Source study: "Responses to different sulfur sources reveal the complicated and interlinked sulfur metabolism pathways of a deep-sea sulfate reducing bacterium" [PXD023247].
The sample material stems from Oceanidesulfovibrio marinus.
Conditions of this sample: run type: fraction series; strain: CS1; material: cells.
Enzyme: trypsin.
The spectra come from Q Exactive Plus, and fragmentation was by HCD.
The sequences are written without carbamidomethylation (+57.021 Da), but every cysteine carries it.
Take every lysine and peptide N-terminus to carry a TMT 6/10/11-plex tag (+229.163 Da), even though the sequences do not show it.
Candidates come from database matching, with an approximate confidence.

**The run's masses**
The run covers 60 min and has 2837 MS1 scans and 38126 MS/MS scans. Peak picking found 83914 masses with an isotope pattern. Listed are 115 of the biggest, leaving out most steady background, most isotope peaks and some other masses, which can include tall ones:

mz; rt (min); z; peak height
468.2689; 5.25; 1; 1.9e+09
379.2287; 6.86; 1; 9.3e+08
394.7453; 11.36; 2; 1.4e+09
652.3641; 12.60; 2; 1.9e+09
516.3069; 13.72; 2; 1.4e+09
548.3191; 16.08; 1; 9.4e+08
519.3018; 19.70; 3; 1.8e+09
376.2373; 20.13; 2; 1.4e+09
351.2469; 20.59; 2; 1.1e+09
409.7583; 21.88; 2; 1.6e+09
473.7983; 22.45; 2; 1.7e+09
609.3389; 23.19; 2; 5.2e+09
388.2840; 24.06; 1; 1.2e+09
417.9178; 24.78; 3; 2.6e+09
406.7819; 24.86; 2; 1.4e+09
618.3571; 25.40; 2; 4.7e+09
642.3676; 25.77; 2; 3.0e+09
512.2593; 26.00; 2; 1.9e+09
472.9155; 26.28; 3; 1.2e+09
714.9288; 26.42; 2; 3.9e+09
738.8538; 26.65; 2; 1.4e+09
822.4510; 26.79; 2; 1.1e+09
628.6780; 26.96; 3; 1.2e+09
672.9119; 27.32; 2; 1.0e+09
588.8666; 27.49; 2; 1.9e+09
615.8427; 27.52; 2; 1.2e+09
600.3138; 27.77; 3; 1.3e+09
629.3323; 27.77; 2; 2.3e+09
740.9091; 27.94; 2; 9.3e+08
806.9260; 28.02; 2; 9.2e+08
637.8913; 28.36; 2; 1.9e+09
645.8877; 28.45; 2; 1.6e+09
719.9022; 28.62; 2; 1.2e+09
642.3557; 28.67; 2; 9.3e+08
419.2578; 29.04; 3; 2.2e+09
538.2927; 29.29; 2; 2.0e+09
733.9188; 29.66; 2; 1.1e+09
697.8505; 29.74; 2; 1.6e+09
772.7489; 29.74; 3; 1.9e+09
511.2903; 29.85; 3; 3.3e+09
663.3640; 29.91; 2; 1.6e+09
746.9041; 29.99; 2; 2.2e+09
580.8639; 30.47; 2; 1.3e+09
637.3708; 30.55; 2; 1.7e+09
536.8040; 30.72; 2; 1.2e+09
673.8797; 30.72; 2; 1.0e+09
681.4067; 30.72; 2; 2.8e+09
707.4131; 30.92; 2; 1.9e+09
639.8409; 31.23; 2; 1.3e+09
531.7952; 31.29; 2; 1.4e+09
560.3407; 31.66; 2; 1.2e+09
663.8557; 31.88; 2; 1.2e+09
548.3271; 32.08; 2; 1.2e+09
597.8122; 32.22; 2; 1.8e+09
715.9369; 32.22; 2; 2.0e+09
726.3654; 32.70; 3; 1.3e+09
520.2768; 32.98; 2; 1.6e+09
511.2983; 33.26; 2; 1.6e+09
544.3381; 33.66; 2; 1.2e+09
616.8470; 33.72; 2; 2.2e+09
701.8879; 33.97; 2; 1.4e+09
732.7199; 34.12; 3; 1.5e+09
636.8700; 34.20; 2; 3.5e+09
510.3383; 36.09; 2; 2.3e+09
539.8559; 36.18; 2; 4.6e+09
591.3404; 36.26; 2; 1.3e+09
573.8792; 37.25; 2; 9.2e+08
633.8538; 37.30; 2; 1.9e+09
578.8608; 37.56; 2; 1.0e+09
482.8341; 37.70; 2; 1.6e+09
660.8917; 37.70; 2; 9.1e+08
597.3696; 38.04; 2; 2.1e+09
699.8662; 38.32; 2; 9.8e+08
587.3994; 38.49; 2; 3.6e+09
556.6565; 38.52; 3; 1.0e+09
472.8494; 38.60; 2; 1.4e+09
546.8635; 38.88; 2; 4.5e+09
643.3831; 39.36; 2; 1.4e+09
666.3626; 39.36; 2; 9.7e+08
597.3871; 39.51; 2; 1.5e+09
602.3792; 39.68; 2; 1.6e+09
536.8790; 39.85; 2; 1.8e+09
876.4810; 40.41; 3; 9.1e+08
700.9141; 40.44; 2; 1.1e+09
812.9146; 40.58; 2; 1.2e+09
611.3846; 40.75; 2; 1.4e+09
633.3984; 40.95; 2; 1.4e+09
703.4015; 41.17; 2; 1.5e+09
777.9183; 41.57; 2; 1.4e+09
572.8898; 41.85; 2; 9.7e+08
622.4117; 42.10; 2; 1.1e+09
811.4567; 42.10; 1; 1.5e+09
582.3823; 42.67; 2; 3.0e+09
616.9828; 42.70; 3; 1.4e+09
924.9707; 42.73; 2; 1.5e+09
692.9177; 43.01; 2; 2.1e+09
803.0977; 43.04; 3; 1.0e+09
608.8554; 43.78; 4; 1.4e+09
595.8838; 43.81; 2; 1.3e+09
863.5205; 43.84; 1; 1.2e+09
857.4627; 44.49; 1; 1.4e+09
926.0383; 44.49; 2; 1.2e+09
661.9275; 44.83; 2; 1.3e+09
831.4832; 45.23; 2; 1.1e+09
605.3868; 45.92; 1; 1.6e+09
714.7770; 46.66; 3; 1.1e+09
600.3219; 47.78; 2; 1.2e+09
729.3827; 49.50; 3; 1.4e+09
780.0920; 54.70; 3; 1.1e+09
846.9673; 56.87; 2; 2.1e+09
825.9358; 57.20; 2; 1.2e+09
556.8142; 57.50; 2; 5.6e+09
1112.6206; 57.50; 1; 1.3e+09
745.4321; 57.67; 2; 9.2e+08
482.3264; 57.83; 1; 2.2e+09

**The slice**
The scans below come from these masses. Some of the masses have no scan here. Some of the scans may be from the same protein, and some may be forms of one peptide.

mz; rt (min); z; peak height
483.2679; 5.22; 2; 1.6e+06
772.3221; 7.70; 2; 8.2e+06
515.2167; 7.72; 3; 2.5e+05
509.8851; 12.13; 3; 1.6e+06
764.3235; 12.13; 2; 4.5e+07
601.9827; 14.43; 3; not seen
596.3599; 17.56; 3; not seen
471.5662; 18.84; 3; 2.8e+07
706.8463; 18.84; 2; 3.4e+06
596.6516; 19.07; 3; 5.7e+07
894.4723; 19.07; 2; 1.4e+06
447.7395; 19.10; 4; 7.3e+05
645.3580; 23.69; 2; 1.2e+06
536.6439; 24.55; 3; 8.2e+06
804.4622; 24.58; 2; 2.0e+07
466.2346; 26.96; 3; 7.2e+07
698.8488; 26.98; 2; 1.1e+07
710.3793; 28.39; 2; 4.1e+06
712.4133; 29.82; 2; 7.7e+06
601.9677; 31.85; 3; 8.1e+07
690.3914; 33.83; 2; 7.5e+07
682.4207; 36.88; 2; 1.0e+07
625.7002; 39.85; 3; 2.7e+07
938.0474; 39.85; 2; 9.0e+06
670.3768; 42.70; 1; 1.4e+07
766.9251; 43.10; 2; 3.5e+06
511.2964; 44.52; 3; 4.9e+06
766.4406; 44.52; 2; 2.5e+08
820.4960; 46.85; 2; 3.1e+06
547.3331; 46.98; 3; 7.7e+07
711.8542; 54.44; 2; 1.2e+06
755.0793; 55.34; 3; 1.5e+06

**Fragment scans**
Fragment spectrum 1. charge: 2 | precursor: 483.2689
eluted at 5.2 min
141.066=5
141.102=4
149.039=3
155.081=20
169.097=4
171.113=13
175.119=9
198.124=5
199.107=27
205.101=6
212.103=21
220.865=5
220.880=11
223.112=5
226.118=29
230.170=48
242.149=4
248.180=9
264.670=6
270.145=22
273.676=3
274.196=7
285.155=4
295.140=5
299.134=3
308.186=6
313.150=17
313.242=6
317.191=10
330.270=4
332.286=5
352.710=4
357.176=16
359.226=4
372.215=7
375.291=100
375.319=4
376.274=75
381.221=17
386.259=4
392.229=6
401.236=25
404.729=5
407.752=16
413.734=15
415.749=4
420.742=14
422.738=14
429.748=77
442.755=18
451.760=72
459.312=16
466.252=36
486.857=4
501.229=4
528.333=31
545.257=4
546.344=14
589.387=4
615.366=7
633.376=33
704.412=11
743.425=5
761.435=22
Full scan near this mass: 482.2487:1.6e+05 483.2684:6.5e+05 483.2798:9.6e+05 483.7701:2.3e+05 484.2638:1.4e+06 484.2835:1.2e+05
Peak annotations: no assignments
Top hit: unidentified

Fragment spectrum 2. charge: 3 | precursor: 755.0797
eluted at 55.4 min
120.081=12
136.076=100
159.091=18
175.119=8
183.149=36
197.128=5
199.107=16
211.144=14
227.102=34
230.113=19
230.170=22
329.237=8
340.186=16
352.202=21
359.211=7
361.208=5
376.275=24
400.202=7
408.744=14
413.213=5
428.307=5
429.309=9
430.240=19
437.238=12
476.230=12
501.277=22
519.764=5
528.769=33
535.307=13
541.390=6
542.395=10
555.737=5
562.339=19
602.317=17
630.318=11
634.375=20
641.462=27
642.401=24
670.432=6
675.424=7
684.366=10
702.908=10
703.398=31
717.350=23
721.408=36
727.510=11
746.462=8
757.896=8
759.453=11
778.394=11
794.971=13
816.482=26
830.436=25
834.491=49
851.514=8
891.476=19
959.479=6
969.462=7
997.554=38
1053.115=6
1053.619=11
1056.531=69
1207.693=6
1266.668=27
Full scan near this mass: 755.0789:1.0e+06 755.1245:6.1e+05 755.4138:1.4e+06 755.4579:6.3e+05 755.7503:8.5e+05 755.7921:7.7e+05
Peak annotations: 136.076 -> immonium Y | 1056.531 -> y10 | 834.491 -> b6 | 997.554 -> b7 | 183.149 -> int. PL-CO | 721.408 -> b5 | 227.102 -> int. PE | 528.769 -> y10++ | 703.398 -> b5-H2O | 1266.668 -> y12 | 816.482 -> b6-H2O | 830.436 -> y8 | 717.350 -> y7 | 230.170 -> cleaved tag | 501.277 -> y5 | 634.375 -> b4 | 891.476 -> y17-H2O++ | 430.240 -> y4 | 199.107 -> int. PE-CO | 340.186 -> int. LPE | 211.144 -> int. PL | 535.307 -> b3 | 437.238 -> int. PLPE | 120.081 -> immonium F | 630.318 -> y6 | 175.119 -> y1 | 959.479 -> y9 | 1207.693 -> b9 | 519.764 -> y10-H2O++ | 413.213 -> y4-NH3
Top hit: SFAVSLYPLPELSEAPASR
Estimated confidence: 0.99

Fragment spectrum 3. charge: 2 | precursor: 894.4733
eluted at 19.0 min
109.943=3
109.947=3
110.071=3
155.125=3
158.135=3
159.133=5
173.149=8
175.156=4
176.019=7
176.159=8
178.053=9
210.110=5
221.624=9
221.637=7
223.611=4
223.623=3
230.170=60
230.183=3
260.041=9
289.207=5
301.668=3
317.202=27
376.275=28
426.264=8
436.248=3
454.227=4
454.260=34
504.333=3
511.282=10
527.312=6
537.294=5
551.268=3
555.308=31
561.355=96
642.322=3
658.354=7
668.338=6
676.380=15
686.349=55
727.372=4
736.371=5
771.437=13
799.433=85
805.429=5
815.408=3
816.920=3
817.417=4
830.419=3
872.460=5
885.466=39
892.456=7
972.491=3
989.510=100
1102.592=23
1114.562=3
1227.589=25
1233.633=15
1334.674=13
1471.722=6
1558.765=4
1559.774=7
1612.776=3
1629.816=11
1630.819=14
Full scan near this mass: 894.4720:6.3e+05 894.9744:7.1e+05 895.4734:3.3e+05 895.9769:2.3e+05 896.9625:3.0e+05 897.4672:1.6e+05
Peak annotations: 989.510 -> y7 | 561.355 -> y3 | 799.433 -> b5 | 230.170 -> cleaved tag | 686.349 -> b4 | 885.466 -> precursor-H2O++ | 454.260 -> b2 | 555.308 -> b3 | 376.275 -> y1 | 317.202 -> b1 | 1227.589 -> b9 | 1102.592 -> y8 | 1233.633 -> y9 | 676.380 -> y4 | 1334.674 -> y10 | 771.437 -> a5 | 426.264 -> a2 | 658.354 -> a4 | 892.456 -> y6 | 668.338 -> b4-H2O | 527.312 -> a3 | 289.207 -> a1 | 805.429 -> y5 | 537.294 -> b3-H2O | 736.371 -> y11++ | 727.372 -> y11-H2O++ | 436.248 -> b2-H2O | 972.491 -> y7-NH3 | 110.071 -> immonium H | 504.333 -> y2
Top hit: SHTMLPSEDGQK
Estimated confidence: 0.99

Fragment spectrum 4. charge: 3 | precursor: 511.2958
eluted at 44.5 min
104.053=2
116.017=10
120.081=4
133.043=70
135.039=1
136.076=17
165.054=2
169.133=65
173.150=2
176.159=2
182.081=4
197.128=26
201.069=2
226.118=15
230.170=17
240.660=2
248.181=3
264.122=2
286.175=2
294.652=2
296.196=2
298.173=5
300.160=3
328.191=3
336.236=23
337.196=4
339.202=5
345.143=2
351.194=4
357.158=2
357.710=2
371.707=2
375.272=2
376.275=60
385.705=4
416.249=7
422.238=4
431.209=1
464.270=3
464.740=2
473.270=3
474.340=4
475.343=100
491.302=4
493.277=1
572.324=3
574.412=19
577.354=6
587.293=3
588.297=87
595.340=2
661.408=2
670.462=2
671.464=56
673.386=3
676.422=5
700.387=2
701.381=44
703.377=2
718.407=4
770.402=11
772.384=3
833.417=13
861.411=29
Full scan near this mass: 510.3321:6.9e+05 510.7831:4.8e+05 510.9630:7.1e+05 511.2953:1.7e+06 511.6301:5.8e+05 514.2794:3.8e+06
Peak annotations: 475.343 -> y2 | 588.297 -> b3 | 133.043 -> immonium C(cam) | 169.133 -> int. PV-CO | 376.275 -> y1 | 671.464 -> y4 | 701.381 -> b4 | 861.411 -> b5 | 197.128 -> int. PV | 336.236 -> y4++ | 574.412 -> y3 | 230.170 -> cleaved tag | 833.417 -> a5 | 416.249 -> b1 | 673.386 -> a4 | 473.270 -> b2 | 296.196 -> int. PVV | 357.158 -> int. CPV
Top hit: WGDLCPVVK
Estimated confidence: 0.99

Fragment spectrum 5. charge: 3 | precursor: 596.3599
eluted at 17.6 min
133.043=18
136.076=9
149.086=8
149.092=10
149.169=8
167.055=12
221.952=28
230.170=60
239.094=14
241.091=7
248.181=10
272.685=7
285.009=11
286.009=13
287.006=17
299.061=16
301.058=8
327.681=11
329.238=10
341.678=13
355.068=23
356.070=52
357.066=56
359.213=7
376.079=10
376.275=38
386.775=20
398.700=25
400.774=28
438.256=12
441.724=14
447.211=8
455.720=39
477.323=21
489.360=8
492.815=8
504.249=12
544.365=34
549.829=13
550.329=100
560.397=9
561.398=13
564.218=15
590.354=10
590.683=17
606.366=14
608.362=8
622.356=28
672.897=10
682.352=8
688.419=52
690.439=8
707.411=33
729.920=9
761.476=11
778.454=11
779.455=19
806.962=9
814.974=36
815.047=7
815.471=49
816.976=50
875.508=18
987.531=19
Peak annotations: 550.329 -> b6++ | 230.170 -> cleaved tag | 688.419 -> y5 | 376.275 -> y1 | 544.365 -> y3 | 400.774 -> b3++ | 622.356 -> b8++ | 987.531 -> y8 | 590.683 -> precursor-NH3+++ | 329.238 -> b1 | 590.354 -> precursor-H2O+++ | 672.897 -> y9++ | 729.920 -> y10++ | 492.815 -> b5++ | 272.685 -> y3++
Top hit: VNKPSDGSPAK
Estimated confidence: 0.99

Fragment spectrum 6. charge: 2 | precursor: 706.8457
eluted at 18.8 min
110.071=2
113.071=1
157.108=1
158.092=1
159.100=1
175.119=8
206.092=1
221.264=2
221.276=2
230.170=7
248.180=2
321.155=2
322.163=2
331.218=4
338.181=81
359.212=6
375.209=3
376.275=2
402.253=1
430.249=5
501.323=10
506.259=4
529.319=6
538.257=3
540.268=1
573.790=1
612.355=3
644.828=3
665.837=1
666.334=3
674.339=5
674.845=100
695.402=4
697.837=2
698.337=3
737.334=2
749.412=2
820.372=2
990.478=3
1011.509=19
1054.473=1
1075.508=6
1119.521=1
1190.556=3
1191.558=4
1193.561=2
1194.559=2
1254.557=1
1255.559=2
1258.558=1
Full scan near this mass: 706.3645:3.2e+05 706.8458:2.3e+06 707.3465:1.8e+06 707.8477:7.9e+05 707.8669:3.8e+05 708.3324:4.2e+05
Peak annotations: 674.845 -> precursor-CH4SO++ | 338.181 -> y2 | 1011.509 -> b7-CH4SO | 501.323 -> a3 | 175.119 -> y1 | 230.170 -> cleaved tag | 1075.508 -> b7 | 529.319 -> b3 | 359.212 -> b1 | 430.249 -> b2 | 331.218 -> a1 | 612.355 -> b4-CH4SO | 990.478 -> y8-CH4SO | 698.337 -> precursor-NH3++ | 538.257 -> b7++ | 749.412 -> b5-CH4SO | 321.155 -> y2-NH3 | 697.837 -> precursor-H2O++ | 820.372 -> y6-CH4SO | 737.334 -> y5 | 110.071 -> immonium H | 402.253 -> a2 | 157.108 -> y1-H2O | 1054.473 -> y8 | 158.092 -> y1-NH3
Top hit: EAVM[+15.9949]HFDYR
Estimated confidence: 0.99

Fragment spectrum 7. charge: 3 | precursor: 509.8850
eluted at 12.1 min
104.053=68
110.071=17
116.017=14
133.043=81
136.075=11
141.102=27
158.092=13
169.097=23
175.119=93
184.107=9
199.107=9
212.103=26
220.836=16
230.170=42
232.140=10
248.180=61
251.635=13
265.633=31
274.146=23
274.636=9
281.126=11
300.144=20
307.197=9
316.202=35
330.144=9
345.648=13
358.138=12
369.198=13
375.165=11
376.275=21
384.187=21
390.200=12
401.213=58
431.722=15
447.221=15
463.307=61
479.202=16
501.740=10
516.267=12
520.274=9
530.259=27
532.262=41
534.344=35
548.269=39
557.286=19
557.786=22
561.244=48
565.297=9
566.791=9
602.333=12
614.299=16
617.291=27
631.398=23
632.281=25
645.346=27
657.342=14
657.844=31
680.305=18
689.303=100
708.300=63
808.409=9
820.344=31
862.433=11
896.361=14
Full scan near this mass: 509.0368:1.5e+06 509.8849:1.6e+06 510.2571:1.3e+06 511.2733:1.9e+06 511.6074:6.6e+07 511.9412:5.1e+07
Peak annotations: 689.303 -> y6 | 175.119 -> y1 | 133.043 -> immonium C(cam) | 104.053 -> immonium M | 708.300 -> b4 | 401.213 -> y3 | 561.244 -> y4 | 230.170 -> cleaved tag | 548.269 -> b3 | 820.344 -> y7 | 530.259 -> b3-H2O | 632.281 -> y5 | 384.187 -> y3-NH3 | 680.305 -> a4 | 447.221 -> b2 | 896.361 -> b6 | 158.092 -> y1-NH3 | 390.200 -> b1 | 281.126 -> y4++ | 520.274 -> a3
Top hit: CGTCMGACPER
Estimated confidence: 0.99

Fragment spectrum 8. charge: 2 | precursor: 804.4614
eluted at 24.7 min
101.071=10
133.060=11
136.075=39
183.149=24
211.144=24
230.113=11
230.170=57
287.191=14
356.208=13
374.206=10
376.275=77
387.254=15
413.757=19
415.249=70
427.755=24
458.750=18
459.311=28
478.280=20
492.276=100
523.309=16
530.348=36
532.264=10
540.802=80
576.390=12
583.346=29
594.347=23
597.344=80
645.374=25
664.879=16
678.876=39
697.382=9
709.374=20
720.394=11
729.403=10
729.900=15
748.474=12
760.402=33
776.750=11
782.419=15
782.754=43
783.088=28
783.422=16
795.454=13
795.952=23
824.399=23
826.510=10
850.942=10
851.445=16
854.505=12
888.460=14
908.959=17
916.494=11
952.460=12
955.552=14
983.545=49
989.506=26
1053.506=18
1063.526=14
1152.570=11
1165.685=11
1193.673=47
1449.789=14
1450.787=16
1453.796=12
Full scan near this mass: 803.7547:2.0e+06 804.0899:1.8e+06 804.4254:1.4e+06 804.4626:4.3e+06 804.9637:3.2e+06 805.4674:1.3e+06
Peak annotations: 597.344 -> y9++ | 376.275 -> y1 | 415.249 -> b2 | 230.170 -> cleaved tag | 1193.673 -> y9 | 136.075 -> immonium Y | 795.952 -> precursor-NH3++ | 387.254 -> a2 | 287.191 -> b1 | 795.454 -> precursor-H2O++ | 748.474 -> y5 | 576.390 -> y3 | 101.071 -> immonium Q | 697.382 -> b5
Top hit: GQPGQYTASIK
Estimated confidence: 0.99
Probable co-eluting peptide: RGNTPVEPLYTQDDAM[+15.9949]K [z=3] - 523.309 -> y2 | 594.347 -> y3 | 709.374 -> y4 | 824.399 -> y5 | 854.505 -> b6 | 952.460 -> y6 | 983.545 -> b7 | 1053.506 -> y7

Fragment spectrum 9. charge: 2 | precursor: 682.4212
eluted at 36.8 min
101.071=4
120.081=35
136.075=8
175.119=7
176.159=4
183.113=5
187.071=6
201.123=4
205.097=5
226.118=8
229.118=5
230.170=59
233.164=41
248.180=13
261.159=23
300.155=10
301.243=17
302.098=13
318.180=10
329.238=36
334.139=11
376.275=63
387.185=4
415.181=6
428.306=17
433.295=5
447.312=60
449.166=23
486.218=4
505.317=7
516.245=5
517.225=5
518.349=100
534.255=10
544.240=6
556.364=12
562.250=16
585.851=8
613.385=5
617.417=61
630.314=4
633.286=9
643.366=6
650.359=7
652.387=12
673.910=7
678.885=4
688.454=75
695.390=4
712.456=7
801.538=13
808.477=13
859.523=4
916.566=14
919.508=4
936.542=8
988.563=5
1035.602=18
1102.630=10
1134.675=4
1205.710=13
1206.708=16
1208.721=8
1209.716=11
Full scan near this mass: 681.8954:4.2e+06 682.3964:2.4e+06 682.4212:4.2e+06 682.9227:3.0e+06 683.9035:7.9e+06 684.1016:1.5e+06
Peak annotations: 376.275 -> y1 | 230.170 -> cleaved tag | 329.238 -> b1 | 120.081 -> immonium F | 1035.602 -> y7 | 428.306 -> b2 | 301.243 -> a1 | 808.477 -> y5 | 556.364 -> b3 | 652.387 -> y3 | 936.542 -> y6 | 673.910 -> precursor-NH3++ | 712.456 -> b5 | 505.317 -> y2 | 613.385 -> b4 | 988.563 -> b7 | 919.508 -> y6-NH3 | 101.071 -> immonium Q | 859.523 -> b6
Top hit: VVQGVFEK
Estimated confidence: 0.99

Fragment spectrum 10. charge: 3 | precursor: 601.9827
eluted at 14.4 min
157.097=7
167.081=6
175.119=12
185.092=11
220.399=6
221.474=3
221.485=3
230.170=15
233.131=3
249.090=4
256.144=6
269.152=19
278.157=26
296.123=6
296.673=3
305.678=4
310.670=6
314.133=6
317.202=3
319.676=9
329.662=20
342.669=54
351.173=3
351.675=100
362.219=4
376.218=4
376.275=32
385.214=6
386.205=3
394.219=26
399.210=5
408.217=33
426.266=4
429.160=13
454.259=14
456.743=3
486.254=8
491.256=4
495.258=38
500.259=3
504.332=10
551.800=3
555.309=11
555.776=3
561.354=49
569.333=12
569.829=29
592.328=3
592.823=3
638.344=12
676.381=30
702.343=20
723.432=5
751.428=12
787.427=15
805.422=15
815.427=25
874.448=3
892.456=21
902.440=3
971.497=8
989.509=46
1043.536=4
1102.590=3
Relative to scan 3, the neutral mass is about 15.99 Da heavier. Recurring here: scan 3's y1, y2, y3, y4, y5, y6, y7 and y8. Moved by the same mass: scan 3's b4 to 702.343, b5 to 815.427.
Peak annotations: 351.675 -> b4++ | 342.669 -> b4-H2O++ | 561.354 -> y3 | 989.509 -> y7 | 495.258 -> y7++ | 408.217 -> b5++ | 376.275 -> y1 | 676.381 -> y4 | 278.157 -> b3++ | 815.427 -> b5 | 892.456 -> y6 | 702.343 -> b4 | 269.152 -> b3-H2O++ | 230.170 -> cleaved tag | 787.427 -> a5 | 805.422 -> y5 | 454.259 -> b2 | 429.160 -> int. PSED | 638.344 -> b4-CH4SO | 751.428 -> b5-CH4SO | 185.092 -> int. PS | 555.309 -> b3 | 504.332 -> y2 | 971.497 -> y7-H2O | 486.254 -> y7-H2O++ | 157.097 -> int. PS-CO | 296.123 -> int. PSE-H2O | 167.081 -> int. PS-H2O | 314.133 -> int. PSE | 399.210 -> b5-H2O++ | 491.256 -> b7-H2O++ | 426.266 -> a2 | 249.090 -> int. TM[+15.9949] | 456.743 -> b6++ | 500.259 -> b7++ | 1102.590 -> y8 | 874.448 -> y6-H2O | 317.202 -> b1 | 555.776 -> b8-H2O++ | 551.800 -> y8++
Top hit: SHTM[+15.9949]LPSEDGQK
Estimated confidence: 0.99

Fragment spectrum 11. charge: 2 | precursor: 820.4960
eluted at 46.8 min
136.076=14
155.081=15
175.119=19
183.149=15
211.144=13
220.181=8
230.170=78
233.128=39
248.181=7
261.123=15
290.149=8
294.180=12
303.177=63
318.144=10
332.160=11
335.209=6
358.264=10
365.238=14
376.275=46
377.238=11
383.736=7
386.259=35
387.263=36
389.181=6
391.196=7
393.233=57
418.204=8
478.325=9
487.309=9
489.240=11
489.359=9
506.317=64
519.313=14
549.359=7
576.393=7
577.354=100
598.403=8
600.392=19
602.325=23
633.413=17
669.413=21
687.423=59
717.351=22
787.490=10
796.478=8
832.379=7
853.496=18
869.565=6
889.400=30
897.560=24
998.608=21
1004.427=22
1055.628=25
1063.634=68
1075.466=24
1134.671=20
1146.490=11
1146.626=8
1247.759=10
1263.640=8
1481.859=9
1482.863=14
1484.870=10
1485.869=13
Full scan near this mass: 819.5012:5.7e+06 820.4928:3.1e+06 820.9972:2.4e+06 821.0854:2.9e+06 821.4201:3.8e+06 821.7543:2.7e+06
Peak annotations: 577.354 -> b3 | 230.170 -> cleaved tag | 1063.634 -> y8 | 506.317 -> b2 | 393.233 -> b1 | 376.275 -> y1 | 1134.671 -> y9 | 853.496 -> y6 | 633.413 -> y4 | 136.076 -> immonium Y | 365.238 -> a1 | 358.264 -> y1-H2O | 787.490 -> b5 | 1247.759 -> y10 | 489.359 -> y2 | 478.325 -> a2 | 796.478 -> y5 | 576.393 -> y3 | 549.359 -> a3 | 391.196 -> int. LGYG
Top hit: YLAPLGYGSIK
Estimated confidence: 0.99

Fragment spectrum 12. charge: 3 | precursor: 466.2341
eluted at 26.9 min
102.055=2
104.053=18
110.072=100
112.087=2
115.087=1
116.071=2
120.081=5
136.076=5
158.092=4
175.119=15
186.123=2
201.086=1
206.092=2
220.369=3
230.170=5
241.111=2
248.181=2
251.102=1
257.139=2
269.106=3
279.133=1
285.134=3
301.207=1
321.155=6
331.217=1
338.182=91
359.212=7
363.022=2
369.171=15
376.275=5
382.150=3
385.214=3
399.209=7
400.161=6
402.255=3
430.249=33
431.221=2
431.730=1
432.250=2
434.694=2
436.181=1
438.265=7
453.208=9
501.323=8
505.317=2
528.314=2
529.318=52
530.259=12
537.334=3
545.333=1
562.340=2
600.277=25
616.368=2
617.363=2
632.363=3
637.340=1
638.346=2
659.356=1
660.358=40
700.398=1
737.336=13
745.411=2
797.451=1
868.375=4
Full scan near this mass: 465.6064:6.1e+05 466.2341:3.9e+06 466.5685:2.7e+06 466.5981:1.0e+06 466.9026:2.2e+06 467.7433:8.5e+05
Against scan 6, this peptide measures about 16.00 Da lighter. Shared peaks include scan 6's b1, b2, b3, y1, y2 and y5. Moved by the same mass, divided by the ion's charge: that scan's b7++ to 530.259.
Peak annotations: 110.072 -> immonium H | 338.182 -> y2 | 529.318 -> b3 | 660.358 -> b4 | 430.249 -> b2 | 600.277 -> y4 | 104.053 -> immonium M | 175.119 -> y1 | 369.171 -> y5++ | 737.336 -> y5 | 530.259 -> b7++ | 453.208 -> y3 | 501.323 -> a3 | 399.209 -> b5++ | 359.212 -> b1 | 400.161 -> int. HFD | 321.155 -> y2-NH3 | 230.170 -> cleaved tag | 120.081 -> immonium F | 136.076 -> immonium Y | 158.092 -> y1-NH3 | 868.375 -> y6 | 632.363 -> a4 | 402.255 -> a2 | 269.106 -> int. MH | 285.134 -> int. HF | 102.055 -> immonium E | 112.087 -> immonium R-NH3 | 257.139 -> int. HF-CO | 241.111 -> int. MH-CO | 434.694 -> y6++ | 331.217 -> a1 | 436.181 -> y3-NH3
Top hit: EAVMHFDYR
Estimated confidence: 0.99

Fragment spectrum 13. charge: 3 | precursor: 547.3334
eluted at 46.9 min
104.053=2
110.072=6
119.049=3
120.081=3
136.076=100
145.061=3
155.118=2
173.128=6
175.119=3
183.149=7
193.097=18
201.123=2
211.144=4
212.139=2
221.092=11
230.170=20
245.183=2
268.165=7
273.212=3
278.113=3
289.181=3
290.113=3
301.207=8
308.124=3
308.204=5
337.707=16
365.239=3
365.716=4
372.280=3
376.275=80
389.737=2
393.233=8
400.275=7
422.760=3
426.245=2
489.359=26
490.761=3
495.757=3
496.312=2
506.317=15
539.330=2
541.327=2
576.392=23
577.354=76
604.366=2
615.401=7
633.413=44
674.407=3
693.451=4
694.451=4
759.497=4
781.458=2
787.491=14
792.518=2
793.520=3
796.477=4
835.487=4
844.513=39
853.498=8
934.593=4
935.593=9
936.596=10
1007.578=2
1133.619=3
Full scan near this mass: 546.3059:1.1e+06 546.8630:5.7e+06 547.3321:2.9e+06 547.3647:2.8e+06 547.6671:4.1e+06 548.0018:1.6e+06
The same neutral mass as scan 11, at another charge and at about the same time. Shared peaks include that scan's b3, b5, y1, y2, y3, y4, y5 and y6.
Peak annotations: 136.076 -> immonium Y | 376.275 -> y1 | 577.354 -> b3 | 633.413 -> y4 | 844.513 -> b6 | 489.359 -> y2 | 576.392 -> y3 | 230.170 -> cleaved tag | 193.097 -> int. GY-CO | 506.317 -> b2 | 787.491 -> b5 | 221.092 -> int. GY | 853.498 -> y6 | 393.233 -> b1 | 268.165 -> int. PLG | 615.401 -> y4-H2O | 183.149 -> int. PL-CO | 173.128 -> int. SI-CO | 308.204 -> y4-H2O++ | 796.477 -> y5 | 211.144 -> int. PL | 759.497 -> a5 | 835.487 -> y6-H2O | 278.113 -> int. GYG | 290.113 -> int. YGS-H2O | 674.407 -> b4 | 1133.619 -> b9-H2O | 308.124 -> int. YGS | 145.061 -> int. GS | 365.239 -> a1 | 389.737 -> y5-H2O++ | 541.327 -> precursor-H2O+++ | 245.183 -> y2++ | 1007.578 -> b7 | 201.123 -> int. SI
Top hit: YLAPLGYGSIK
Estimated confidence: 0.99

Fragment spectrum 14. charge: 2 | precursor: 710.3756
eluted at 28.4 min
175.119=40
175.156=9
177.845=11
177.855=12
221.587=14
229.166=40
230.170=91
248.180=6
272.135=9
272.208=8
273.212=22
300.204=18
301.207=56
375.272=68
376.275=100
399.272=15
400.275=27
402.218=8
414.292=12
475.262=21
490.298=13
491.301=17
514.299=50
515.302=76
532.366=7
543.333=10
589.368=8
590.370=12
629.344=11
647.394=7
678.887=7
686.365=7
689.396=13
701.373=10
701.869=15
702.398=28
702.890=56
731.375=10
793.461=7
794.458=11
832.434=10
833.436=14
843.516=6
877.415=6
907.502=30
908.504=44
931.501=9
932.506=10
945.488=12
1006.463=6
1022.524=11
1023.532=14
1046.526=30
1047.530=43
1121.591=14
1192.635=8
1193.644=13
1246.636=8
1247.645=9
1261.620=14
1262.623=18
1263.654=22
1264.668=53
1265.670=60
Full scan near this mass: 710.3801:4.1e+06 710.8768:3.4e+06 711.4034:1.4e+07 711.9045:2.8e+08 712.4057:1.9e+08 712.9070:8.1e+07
Peak annotations: 230.170 -> cleaved tag | 301.207 -> b1 | 175.119 -> y1 | 273.212 -> a1 | 475.262 -> y4 | 701.869 -> precursor-NH3++ | 414.292 -> b2 | 945.488 -> b6 | 701.373 -> precursor-H2O++ | 543.333 -> b3 | 272.135 -> y2-NH3 | 1006.463 -> y8 | 877.415 -> y7
Top hit: AIQ[+0.9840]CLESVNR
Estimated confidence: 0.50
Next best: none of these, 0.50

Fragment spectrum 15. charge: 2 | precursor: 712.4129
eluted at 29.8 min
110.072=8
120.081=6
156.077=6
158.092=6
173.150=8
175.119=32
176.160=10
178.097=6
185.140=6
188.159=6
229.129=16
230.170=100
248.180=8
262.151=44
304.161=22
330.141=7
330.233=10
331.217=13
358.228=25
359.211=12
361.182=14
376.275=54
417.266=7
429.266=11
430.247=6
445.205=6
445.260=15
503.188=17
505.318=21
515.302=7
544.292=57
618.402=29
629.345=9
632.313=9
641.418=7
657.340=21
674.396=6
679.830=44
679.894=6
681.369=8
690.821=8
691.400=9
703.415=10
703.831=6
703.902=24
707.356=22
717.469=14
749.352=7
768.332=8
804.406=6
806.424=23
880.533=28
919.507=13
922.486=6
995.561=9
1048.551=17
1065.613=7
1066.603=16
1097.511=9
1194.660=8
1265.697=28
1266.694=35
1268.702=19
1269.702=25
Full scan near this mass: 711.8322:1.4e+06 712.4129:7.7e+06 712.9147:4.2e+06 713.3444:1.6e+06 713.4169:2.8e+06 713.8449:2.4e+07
Peak annotations: 230.170 -> cleaved tag | 544.292 -> b3 | 376.275 -> y1 | 618.402 -> y3 | 880.533 -> y5 | 358.228 -> b1 | 703.902 -> precursor-NH3++ | 806.424 -> b5 | 707.356 -> b4 | 505.318 -> y2 | 1048.551 -> b7 | 1066.603 -> y7 | 717.469 -> y4 | 919.507 -> b6 | 429.266 -> b2 | 330.233 -> a1 | 703.415 -> precursor-H2O++ | 995.561 -> y6
Top hit: QAN[+0.9840]YVLEK
Estimated confidence: 0.98

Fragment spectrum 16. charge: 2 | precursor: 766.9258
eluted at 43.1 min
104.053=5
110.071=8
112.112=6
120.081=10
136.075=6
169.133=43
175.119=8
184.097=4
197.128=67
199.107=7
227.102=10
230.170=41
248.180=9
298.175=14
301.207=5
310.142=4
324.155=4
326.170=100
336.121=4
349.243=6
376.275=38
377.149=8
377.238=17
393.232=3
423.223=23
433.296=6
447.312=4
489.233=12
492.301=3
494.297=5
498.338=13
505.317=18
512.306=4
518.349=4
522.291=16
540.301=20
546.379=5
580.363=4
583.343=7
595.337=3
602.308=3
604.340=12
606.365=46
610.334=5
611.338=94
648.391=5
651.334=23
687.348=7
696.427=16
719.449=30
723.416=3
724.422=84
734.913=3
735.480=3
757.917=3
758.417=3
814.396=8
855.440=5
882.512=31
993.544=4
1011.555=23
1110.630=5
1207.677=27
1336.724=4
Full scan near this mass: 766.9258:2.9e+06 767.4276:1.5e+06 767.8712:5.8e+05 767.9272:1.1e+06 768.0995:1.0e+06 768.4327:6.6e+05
Peak annotations: no assignments
Top hit: no confident match

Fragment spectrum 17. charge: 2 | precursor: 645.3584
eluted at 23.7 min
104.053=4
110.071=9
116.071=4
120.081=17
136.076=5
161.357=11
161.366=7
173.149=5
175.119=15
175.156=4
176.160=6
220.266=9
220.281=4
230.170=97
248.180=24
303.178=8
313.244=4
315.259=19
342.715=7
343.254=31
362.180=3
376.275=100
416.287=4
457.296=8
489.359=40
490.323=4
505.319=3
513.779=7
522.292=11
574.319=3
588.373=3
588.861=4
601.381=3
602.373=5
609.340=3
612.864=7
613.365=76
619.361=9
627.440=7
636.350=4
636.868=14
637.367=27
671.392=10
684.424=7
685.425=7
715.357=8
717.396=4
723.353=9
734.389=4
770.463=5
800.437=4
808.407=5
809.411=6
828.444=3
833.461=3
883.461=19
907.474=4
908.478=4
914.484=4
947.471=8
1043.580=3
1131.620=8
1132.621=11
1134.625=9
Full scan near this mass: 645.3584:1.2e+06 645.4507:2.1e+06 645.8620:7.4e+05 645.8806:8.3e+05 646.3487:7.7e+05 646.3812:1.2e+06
Peak annotations: no assignments
Top hit: unidentified

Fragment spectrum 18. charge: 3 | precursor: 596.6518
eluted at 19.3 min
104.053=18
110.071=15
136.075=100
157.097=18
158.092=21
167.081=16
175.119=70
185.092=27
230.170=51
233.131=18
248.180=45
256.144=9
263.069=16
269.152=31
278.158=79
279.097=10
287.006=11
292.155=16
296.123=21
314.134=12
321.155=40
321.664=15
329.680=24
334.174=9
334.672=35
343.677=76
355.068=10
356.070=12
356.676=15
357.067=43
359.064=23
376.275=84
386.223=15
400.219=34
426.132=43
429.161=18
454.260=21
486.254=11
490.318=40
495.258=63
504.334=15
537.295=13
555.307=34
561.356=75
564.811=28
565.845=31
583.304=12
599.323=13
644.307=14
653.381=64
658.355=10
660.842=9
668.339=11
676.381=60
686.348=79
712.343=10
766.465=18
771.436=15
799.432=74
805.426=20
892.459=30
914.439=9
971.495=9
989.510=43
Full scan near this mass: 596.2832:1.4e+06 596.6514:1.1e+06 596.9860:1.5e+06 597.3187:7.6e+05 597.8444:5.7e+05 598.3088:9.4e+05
The same neutral mass as scan 3, in a different charge state and at about the same time. The peaks in common include that scan's b5, y1, y2, y3, y4, y5, y6 and y7.
Peak annotations: 376.275 -> y1 | 278.158 -> b3++ | 686.348 -> b4 | 343.677 -> b4++ | 561.356 -> y3 | 799.432 -> b5 | 495.258 -> y7++ | 676.381 -> y4 | 230.170 -> cleaved tag | 989.510 -> y7 | 334.672 -> b4-H2O++ | 555.307 -> b3 | 400.219 -> b5++ | 269.152 -> b3-H2O++ | 892.459 -> y6 | 185.092 -> int. PS | 454.260 -> b2 | 296.123 -> int. PSE-H2O | 805.426 -> y5 | 104.053 -> immonium M | 157.097 -> int. PS-CO | 429.161 -> int. PSED | 167.081 -> int. PS-H2O | 771.436 -> a5 | 110.071 -> immonium H | 504.334 -> y2 | 537.295 -> b3-H2O | 314.134 -> int. PSE | 668.339 -> b4-H2O | 486.254 -> y7-H2O++ | 658.355 -> a4 | 971.495 -> y7-H2O
Top hit: SHTMLPSEDGQK
Estimated confidence: 0.99

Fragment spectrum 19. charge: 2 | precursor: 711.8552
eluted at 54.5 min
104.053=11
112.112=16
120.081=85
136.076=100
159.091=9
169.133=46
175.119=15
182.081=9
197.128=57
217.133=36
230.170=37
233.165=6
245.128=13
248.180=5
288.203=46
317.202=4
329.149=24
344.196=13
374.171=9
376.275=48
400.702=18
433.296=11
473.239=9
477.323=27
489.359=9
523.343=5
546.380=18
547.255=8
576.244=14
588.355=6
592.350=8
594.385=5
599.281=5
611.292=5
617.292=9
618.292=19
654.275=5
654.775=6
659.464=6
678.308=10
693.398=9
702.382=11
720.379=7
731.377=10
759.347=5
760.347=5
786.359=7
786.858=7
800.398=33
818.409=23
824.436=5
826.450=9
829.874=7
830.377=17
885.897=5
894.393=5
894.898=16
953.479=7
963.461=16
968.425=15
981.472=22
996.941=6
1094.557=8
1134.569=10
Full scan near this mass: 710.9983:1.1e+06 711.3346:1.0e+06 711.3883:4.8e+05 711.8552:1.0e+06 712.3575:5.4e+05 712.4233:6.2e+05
Peak annotations: 136.076 -> immonium Y | 120.081 -> immonium F | 230.170 -> cleaved tag | 800.398 -> b6-H2O | 329.149 -> y2 | 818.409 -> b6 | 981.472 -> b7 | 618.292 -> b4 | 963.461 -> b7-H2O | 731.377 -> b5 | 182.081 -> y1 | 1094.557 -> b8 | 547.255 -> b3 | 953.479 -> a7 | 317.202 -> b1
Top hit: SDDAISYIFY
Estimated confidence: 0.99

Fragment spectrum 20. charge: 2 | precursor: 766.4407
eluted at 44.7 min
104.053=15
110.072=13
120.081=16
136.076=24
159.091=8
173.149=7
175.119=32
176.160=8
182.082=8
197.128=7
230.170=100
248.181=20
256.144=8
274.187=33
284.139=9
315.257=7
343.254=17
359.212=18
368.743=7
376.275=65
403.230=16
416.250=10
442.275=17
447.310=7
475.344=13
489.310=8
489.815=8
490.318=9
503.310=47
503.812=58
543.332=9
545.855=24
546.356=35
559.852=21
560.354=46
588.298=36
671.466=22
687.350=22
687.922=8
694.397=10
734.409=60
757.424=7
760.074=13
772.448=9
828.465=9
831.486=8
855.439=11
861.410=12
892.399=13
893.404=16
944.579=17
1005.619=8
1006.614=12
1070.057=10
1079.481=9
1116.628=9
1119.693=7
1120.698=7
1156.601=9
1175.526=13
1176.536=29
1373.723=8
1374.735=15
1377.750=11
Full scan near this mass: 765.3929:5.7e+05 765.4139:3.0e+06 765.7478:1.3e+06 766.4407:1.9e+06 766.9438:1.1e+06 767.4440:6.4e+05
The same neutral mass as scan 4, at another charge and at about the same time. The peaks in common include scan 4's b1, b3, b5, y1, y2 and y4.
Peak annotations: 230.170 -> cleaved tag | 376.275 -> y1 | 588.298 -> b3 | 671.466 -> y4 | 944.579 -> y6 | 475.344 -> y2 | 861.410 -> b5 | 416.250 -> b1 | 1156.601 -> b8 | 1116.628 -> y8 | 159.091 -> immonium W
Top hit: WGDLCPVVK
Estimated confidence: 0.99

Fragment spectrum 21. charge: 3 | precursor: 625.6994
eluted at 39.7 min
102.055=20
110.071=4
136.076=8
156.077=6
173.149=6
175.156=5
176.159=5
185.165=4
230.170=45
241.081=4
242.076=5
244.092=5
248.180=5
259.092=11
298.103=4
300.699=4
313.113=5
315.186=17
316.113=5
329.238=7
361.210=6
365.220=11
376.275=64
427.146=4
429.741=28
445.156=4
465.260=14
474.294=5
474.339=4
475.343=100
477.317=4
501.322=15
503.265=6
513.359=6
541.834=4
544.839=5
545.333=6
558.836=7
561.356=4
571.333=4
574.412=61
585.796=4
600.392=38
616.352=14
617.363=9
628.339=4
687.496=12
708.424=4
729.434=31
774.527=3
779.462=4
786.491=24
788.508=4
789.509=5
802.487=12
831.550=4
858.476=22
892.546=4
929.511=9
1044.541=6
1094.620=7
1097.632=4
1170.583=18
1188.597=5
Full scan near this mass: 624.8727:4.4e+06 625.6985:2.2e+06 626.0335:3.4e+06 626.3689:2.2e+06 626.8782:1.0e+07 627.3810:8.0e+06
Peak annotations: 475.343 -> y2 | 376.275 -> y1 | 574.412 -> y3 | 230.170 -> cleaved tag | 600.392 -> b4 | 729.434 -> b5 | 858.476 -> b6 | 102.055 -> immonium E | 1170.583 -> b10-H2O | 501.322 -> b3 | 687.496 -> y4 | 259.092 -> int. EE | 929.511 -> b7 | 329.238 -> b1 | 1044.541 -> b8 | 316.113 -> int. EAD | 244.092 -> int. ADG | 1188.597 -> b10 | 241.081 -> int. EE-H2O | 831.550 -> y6 | 298.103 -> int. EAD-H2O | 445.156 -> int. EEAD | 774.527 -> y5
Top hit: VTAVEEADGSLVVK
Estimated confidence: 0.99

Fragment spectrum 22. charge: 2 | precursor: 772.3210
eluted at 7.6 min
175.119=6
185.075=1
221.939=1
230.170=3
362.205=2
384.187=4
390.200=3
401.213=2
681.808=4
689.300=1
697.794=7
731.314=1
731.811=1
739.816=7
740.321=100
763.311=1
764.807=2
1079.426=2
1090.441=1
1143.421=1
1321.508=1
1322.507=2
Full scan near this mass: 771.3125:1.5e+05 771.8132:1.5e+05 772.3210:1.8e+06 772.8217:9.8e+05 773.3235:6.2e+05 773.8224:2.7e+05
Relative to scan 7, the neutral mass is about 15.99 Da heavier. The peaks in common include that scan's b1, y1, y3 and y6.
Peak annotations: 740.321 -> precursor-CH4SO++ | 175.119 -> y1 | 384.187 -> y3-NH3 | 230.170 -> cleaved tag | 390.200 -> b1 | 401.213 -> y3 | 1079.426 -> b8-CH4SO | 362.205 -> a1 | 763.311 -> precursor-H2O++ | 1090.441 -> y10-CH4SO | 689.300 -> y6 | 1143.421 -> b8
Top hit: CGTCM[+15.9949]GACPER
Estimated confidence: 0.90

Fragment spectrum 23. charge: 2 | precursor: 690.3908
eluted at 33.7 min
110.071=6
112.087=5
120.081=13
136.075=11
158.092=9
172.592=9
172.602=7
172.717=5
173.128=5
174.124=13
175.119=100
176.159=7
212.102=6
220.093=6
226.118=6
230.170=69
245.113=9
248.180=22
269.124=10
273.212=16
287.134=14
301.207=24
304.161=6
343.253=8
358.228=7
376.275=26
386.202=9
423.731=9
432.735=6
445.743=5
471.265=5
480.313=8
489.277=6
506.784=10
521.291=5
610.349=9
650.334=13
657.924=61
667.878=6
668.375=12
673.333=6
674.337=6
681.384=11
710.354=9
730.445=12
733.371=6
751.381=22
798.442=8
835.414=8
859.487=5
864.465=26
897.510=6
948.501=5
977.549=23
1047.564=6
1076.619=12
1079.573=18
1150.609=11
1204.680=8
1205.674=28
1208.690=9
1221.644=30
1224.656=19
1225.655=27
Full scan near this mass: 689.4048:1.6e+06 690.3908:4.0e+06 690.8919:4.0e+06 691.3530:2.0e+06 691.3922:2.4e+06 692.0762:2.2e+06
Peak annotations: 175.119 -> y1 | 230.170 -> cleaved tag | 864.465 -> b6 | 301.207 -> b1 | 977.549 -> b7 | 751.381 -> b5 | 1079.573 -> y9 | 273.212 -> a1 | 287.134 -> y2-NH3 | 650.334 -> b4 | 1076.619 -> b8 | 730.445 -> y6 | 681.384 -> precursor-H2O++ | 136.075 -> immonium Y | 158.092 -> y1-NH3 | 386.202 -> y3-NH3 | 358.228 -> b2 | 304.161 -> y2 | 733.371 -> b5-H2O | 112.087 -> immonium R-NH3 | 521.291 -> b3 | 859.487 -> y7
Top hit: AGYETILVER
Estimated confidence: 0.99

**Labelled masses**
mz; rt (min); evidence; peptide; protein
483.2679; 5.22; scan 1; unknown; -
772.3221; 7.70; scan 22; CGTCM[+15.9949]GACPER; Hydrogenase iron-sulfur subunit (A0ABX6NEY9)
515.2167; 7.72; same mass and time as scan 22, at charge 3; CGTCM[+15.9949]GACPER; Hydrogenase iron-sulfur subunit (A0ABX6NEY9)
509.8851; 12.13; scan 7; CGTCMGACPER; Hydrogenase iron-sulfur subunit (A0ABX6NEY9)
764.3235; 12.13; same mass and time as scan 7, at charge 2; CGTCMGACPER; Hydrogenase iron-sulfur subunit (A0ABX6NEY9)
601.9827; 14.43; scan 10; SHTM[+15.9949]LPSEDGQK; Hydrogenase iron-sulfur subunit (A0ABX6NEY9)
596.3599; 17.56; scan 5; VNKPSDGSPAK; Hydrogenase iron-sulfur subunit (A0ABX6NEY9)
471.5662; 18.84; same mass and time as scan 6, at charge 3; EAVM[+15.9949]HFDYR; Hydrogenase iron-sulfur subunit (A0ABX6NEY9)
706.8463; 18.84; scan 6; EAVM[+15.9949]HFDYR; Hydrogenase iron-sulfur subunit (A0ABX6NEY9)
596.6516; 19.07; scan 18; SHTMLPSEDGQK; Hydrogenase iron-sulfur subunit (A0ABX6NEY9)
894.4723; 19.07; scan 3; SHTMLPSEDGQK; Hydrogenase iron-sulfur subunit (A0ABX6NEY9)
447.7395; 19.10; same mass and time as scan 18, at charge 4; SHTMLPSEDGQK; Hydrogenase iron-sulfur subunit (A0ABX6NEY9)
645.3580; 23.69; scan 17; unknown; -
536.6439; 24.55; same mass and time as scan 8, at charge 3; GQPGQYTASIK; Hydrogenase iron-sulfur subunit (A0ABX6NEY9)
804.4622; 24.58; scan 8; GQPGQYTASIK; Hydrogenase iron-sulfur subunit (A0ABX6NEY9)
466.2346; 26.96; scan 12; EAVMHFDYR; Hydrogenase iron-sulfur subunit (A0ABX6NEY9)
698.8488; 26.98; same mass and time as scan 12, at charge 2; EAVMHFDYR; Hydrogenase iron-sulfur subunit (A0ABX6NEY9)
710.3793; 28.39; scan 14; AIQ[+0.9840]CLESVNR (only a guess); Hydrogenase iron-sulfur subunit (A0ABX6NEY9), if the peptide is right
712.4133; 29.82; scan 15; QAN[+0.9840]YVLEK; Hydrogenase iron-sulfur subunit (A0ABX6NEY9)
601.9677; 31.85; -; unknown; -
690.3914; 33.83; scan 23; AGYETILVER; Hydrogenase iron-sulfur subunit (A0ABX6NEY9)
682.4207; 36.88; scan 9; VVQGVFEK; Hydrogenase iron-sulfur subunit (A0ABX6NEY9)
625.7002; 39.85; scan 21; VTAVEEADGSLVVK; Hydrogenase iron-sulfur subunit (A0ABX6NEY9)
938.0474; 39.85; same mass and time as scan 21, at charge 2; VTAVEEADGSLVVK; Hydrogenase iron-sulfur subunit (A0ABX6NEY9)
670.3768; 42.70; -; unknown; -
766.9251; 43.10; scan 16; unknown; -
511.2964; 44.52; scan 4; WGDLCPVVK; Hydrogenase iron-sulfur subunit (A0ABX6NEY9)
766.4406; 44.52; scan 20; WGDLCPVVK; Hydrogenase iron-sulfur subunit (A0ABX6NEY9)
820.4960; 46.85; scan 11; YLAPLGYGSIK; Hydrogenase iron-sulfur subunit (A0ABX6NEY9)
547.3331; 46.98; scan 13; YLAPLGYGSIK; Hydrogenase iron-sulfur subunit (A0ABX6NEY9)
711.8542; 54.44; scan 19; SDDAISYIFY; Hydrogenase iron-sulfur subunit (A0ABX6NEY9)
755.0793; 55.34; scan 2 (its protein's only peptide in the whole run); SFAVSLYPLPELSEAPASR; histidine kinase (A0A6P1ZFT5) (rests on one peptide)

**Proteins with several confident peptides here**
- Scans 3, 4, 5, 6, 7, 8, 9, 10, 11, 12, 13, 15, 18, 19, 20, 21, 22 and 23: 12 peptides of Hydrogenase iron-sulfur subunit (E8L03_09640, A0ABX6NEY9). These scans cover residues 31-51, 168-177, 232-242, 268-278, 295-305, 375-392, 396-403, 421-434, 464-472 and 592-602 of its 766 residues. Scan 14 may belong here too.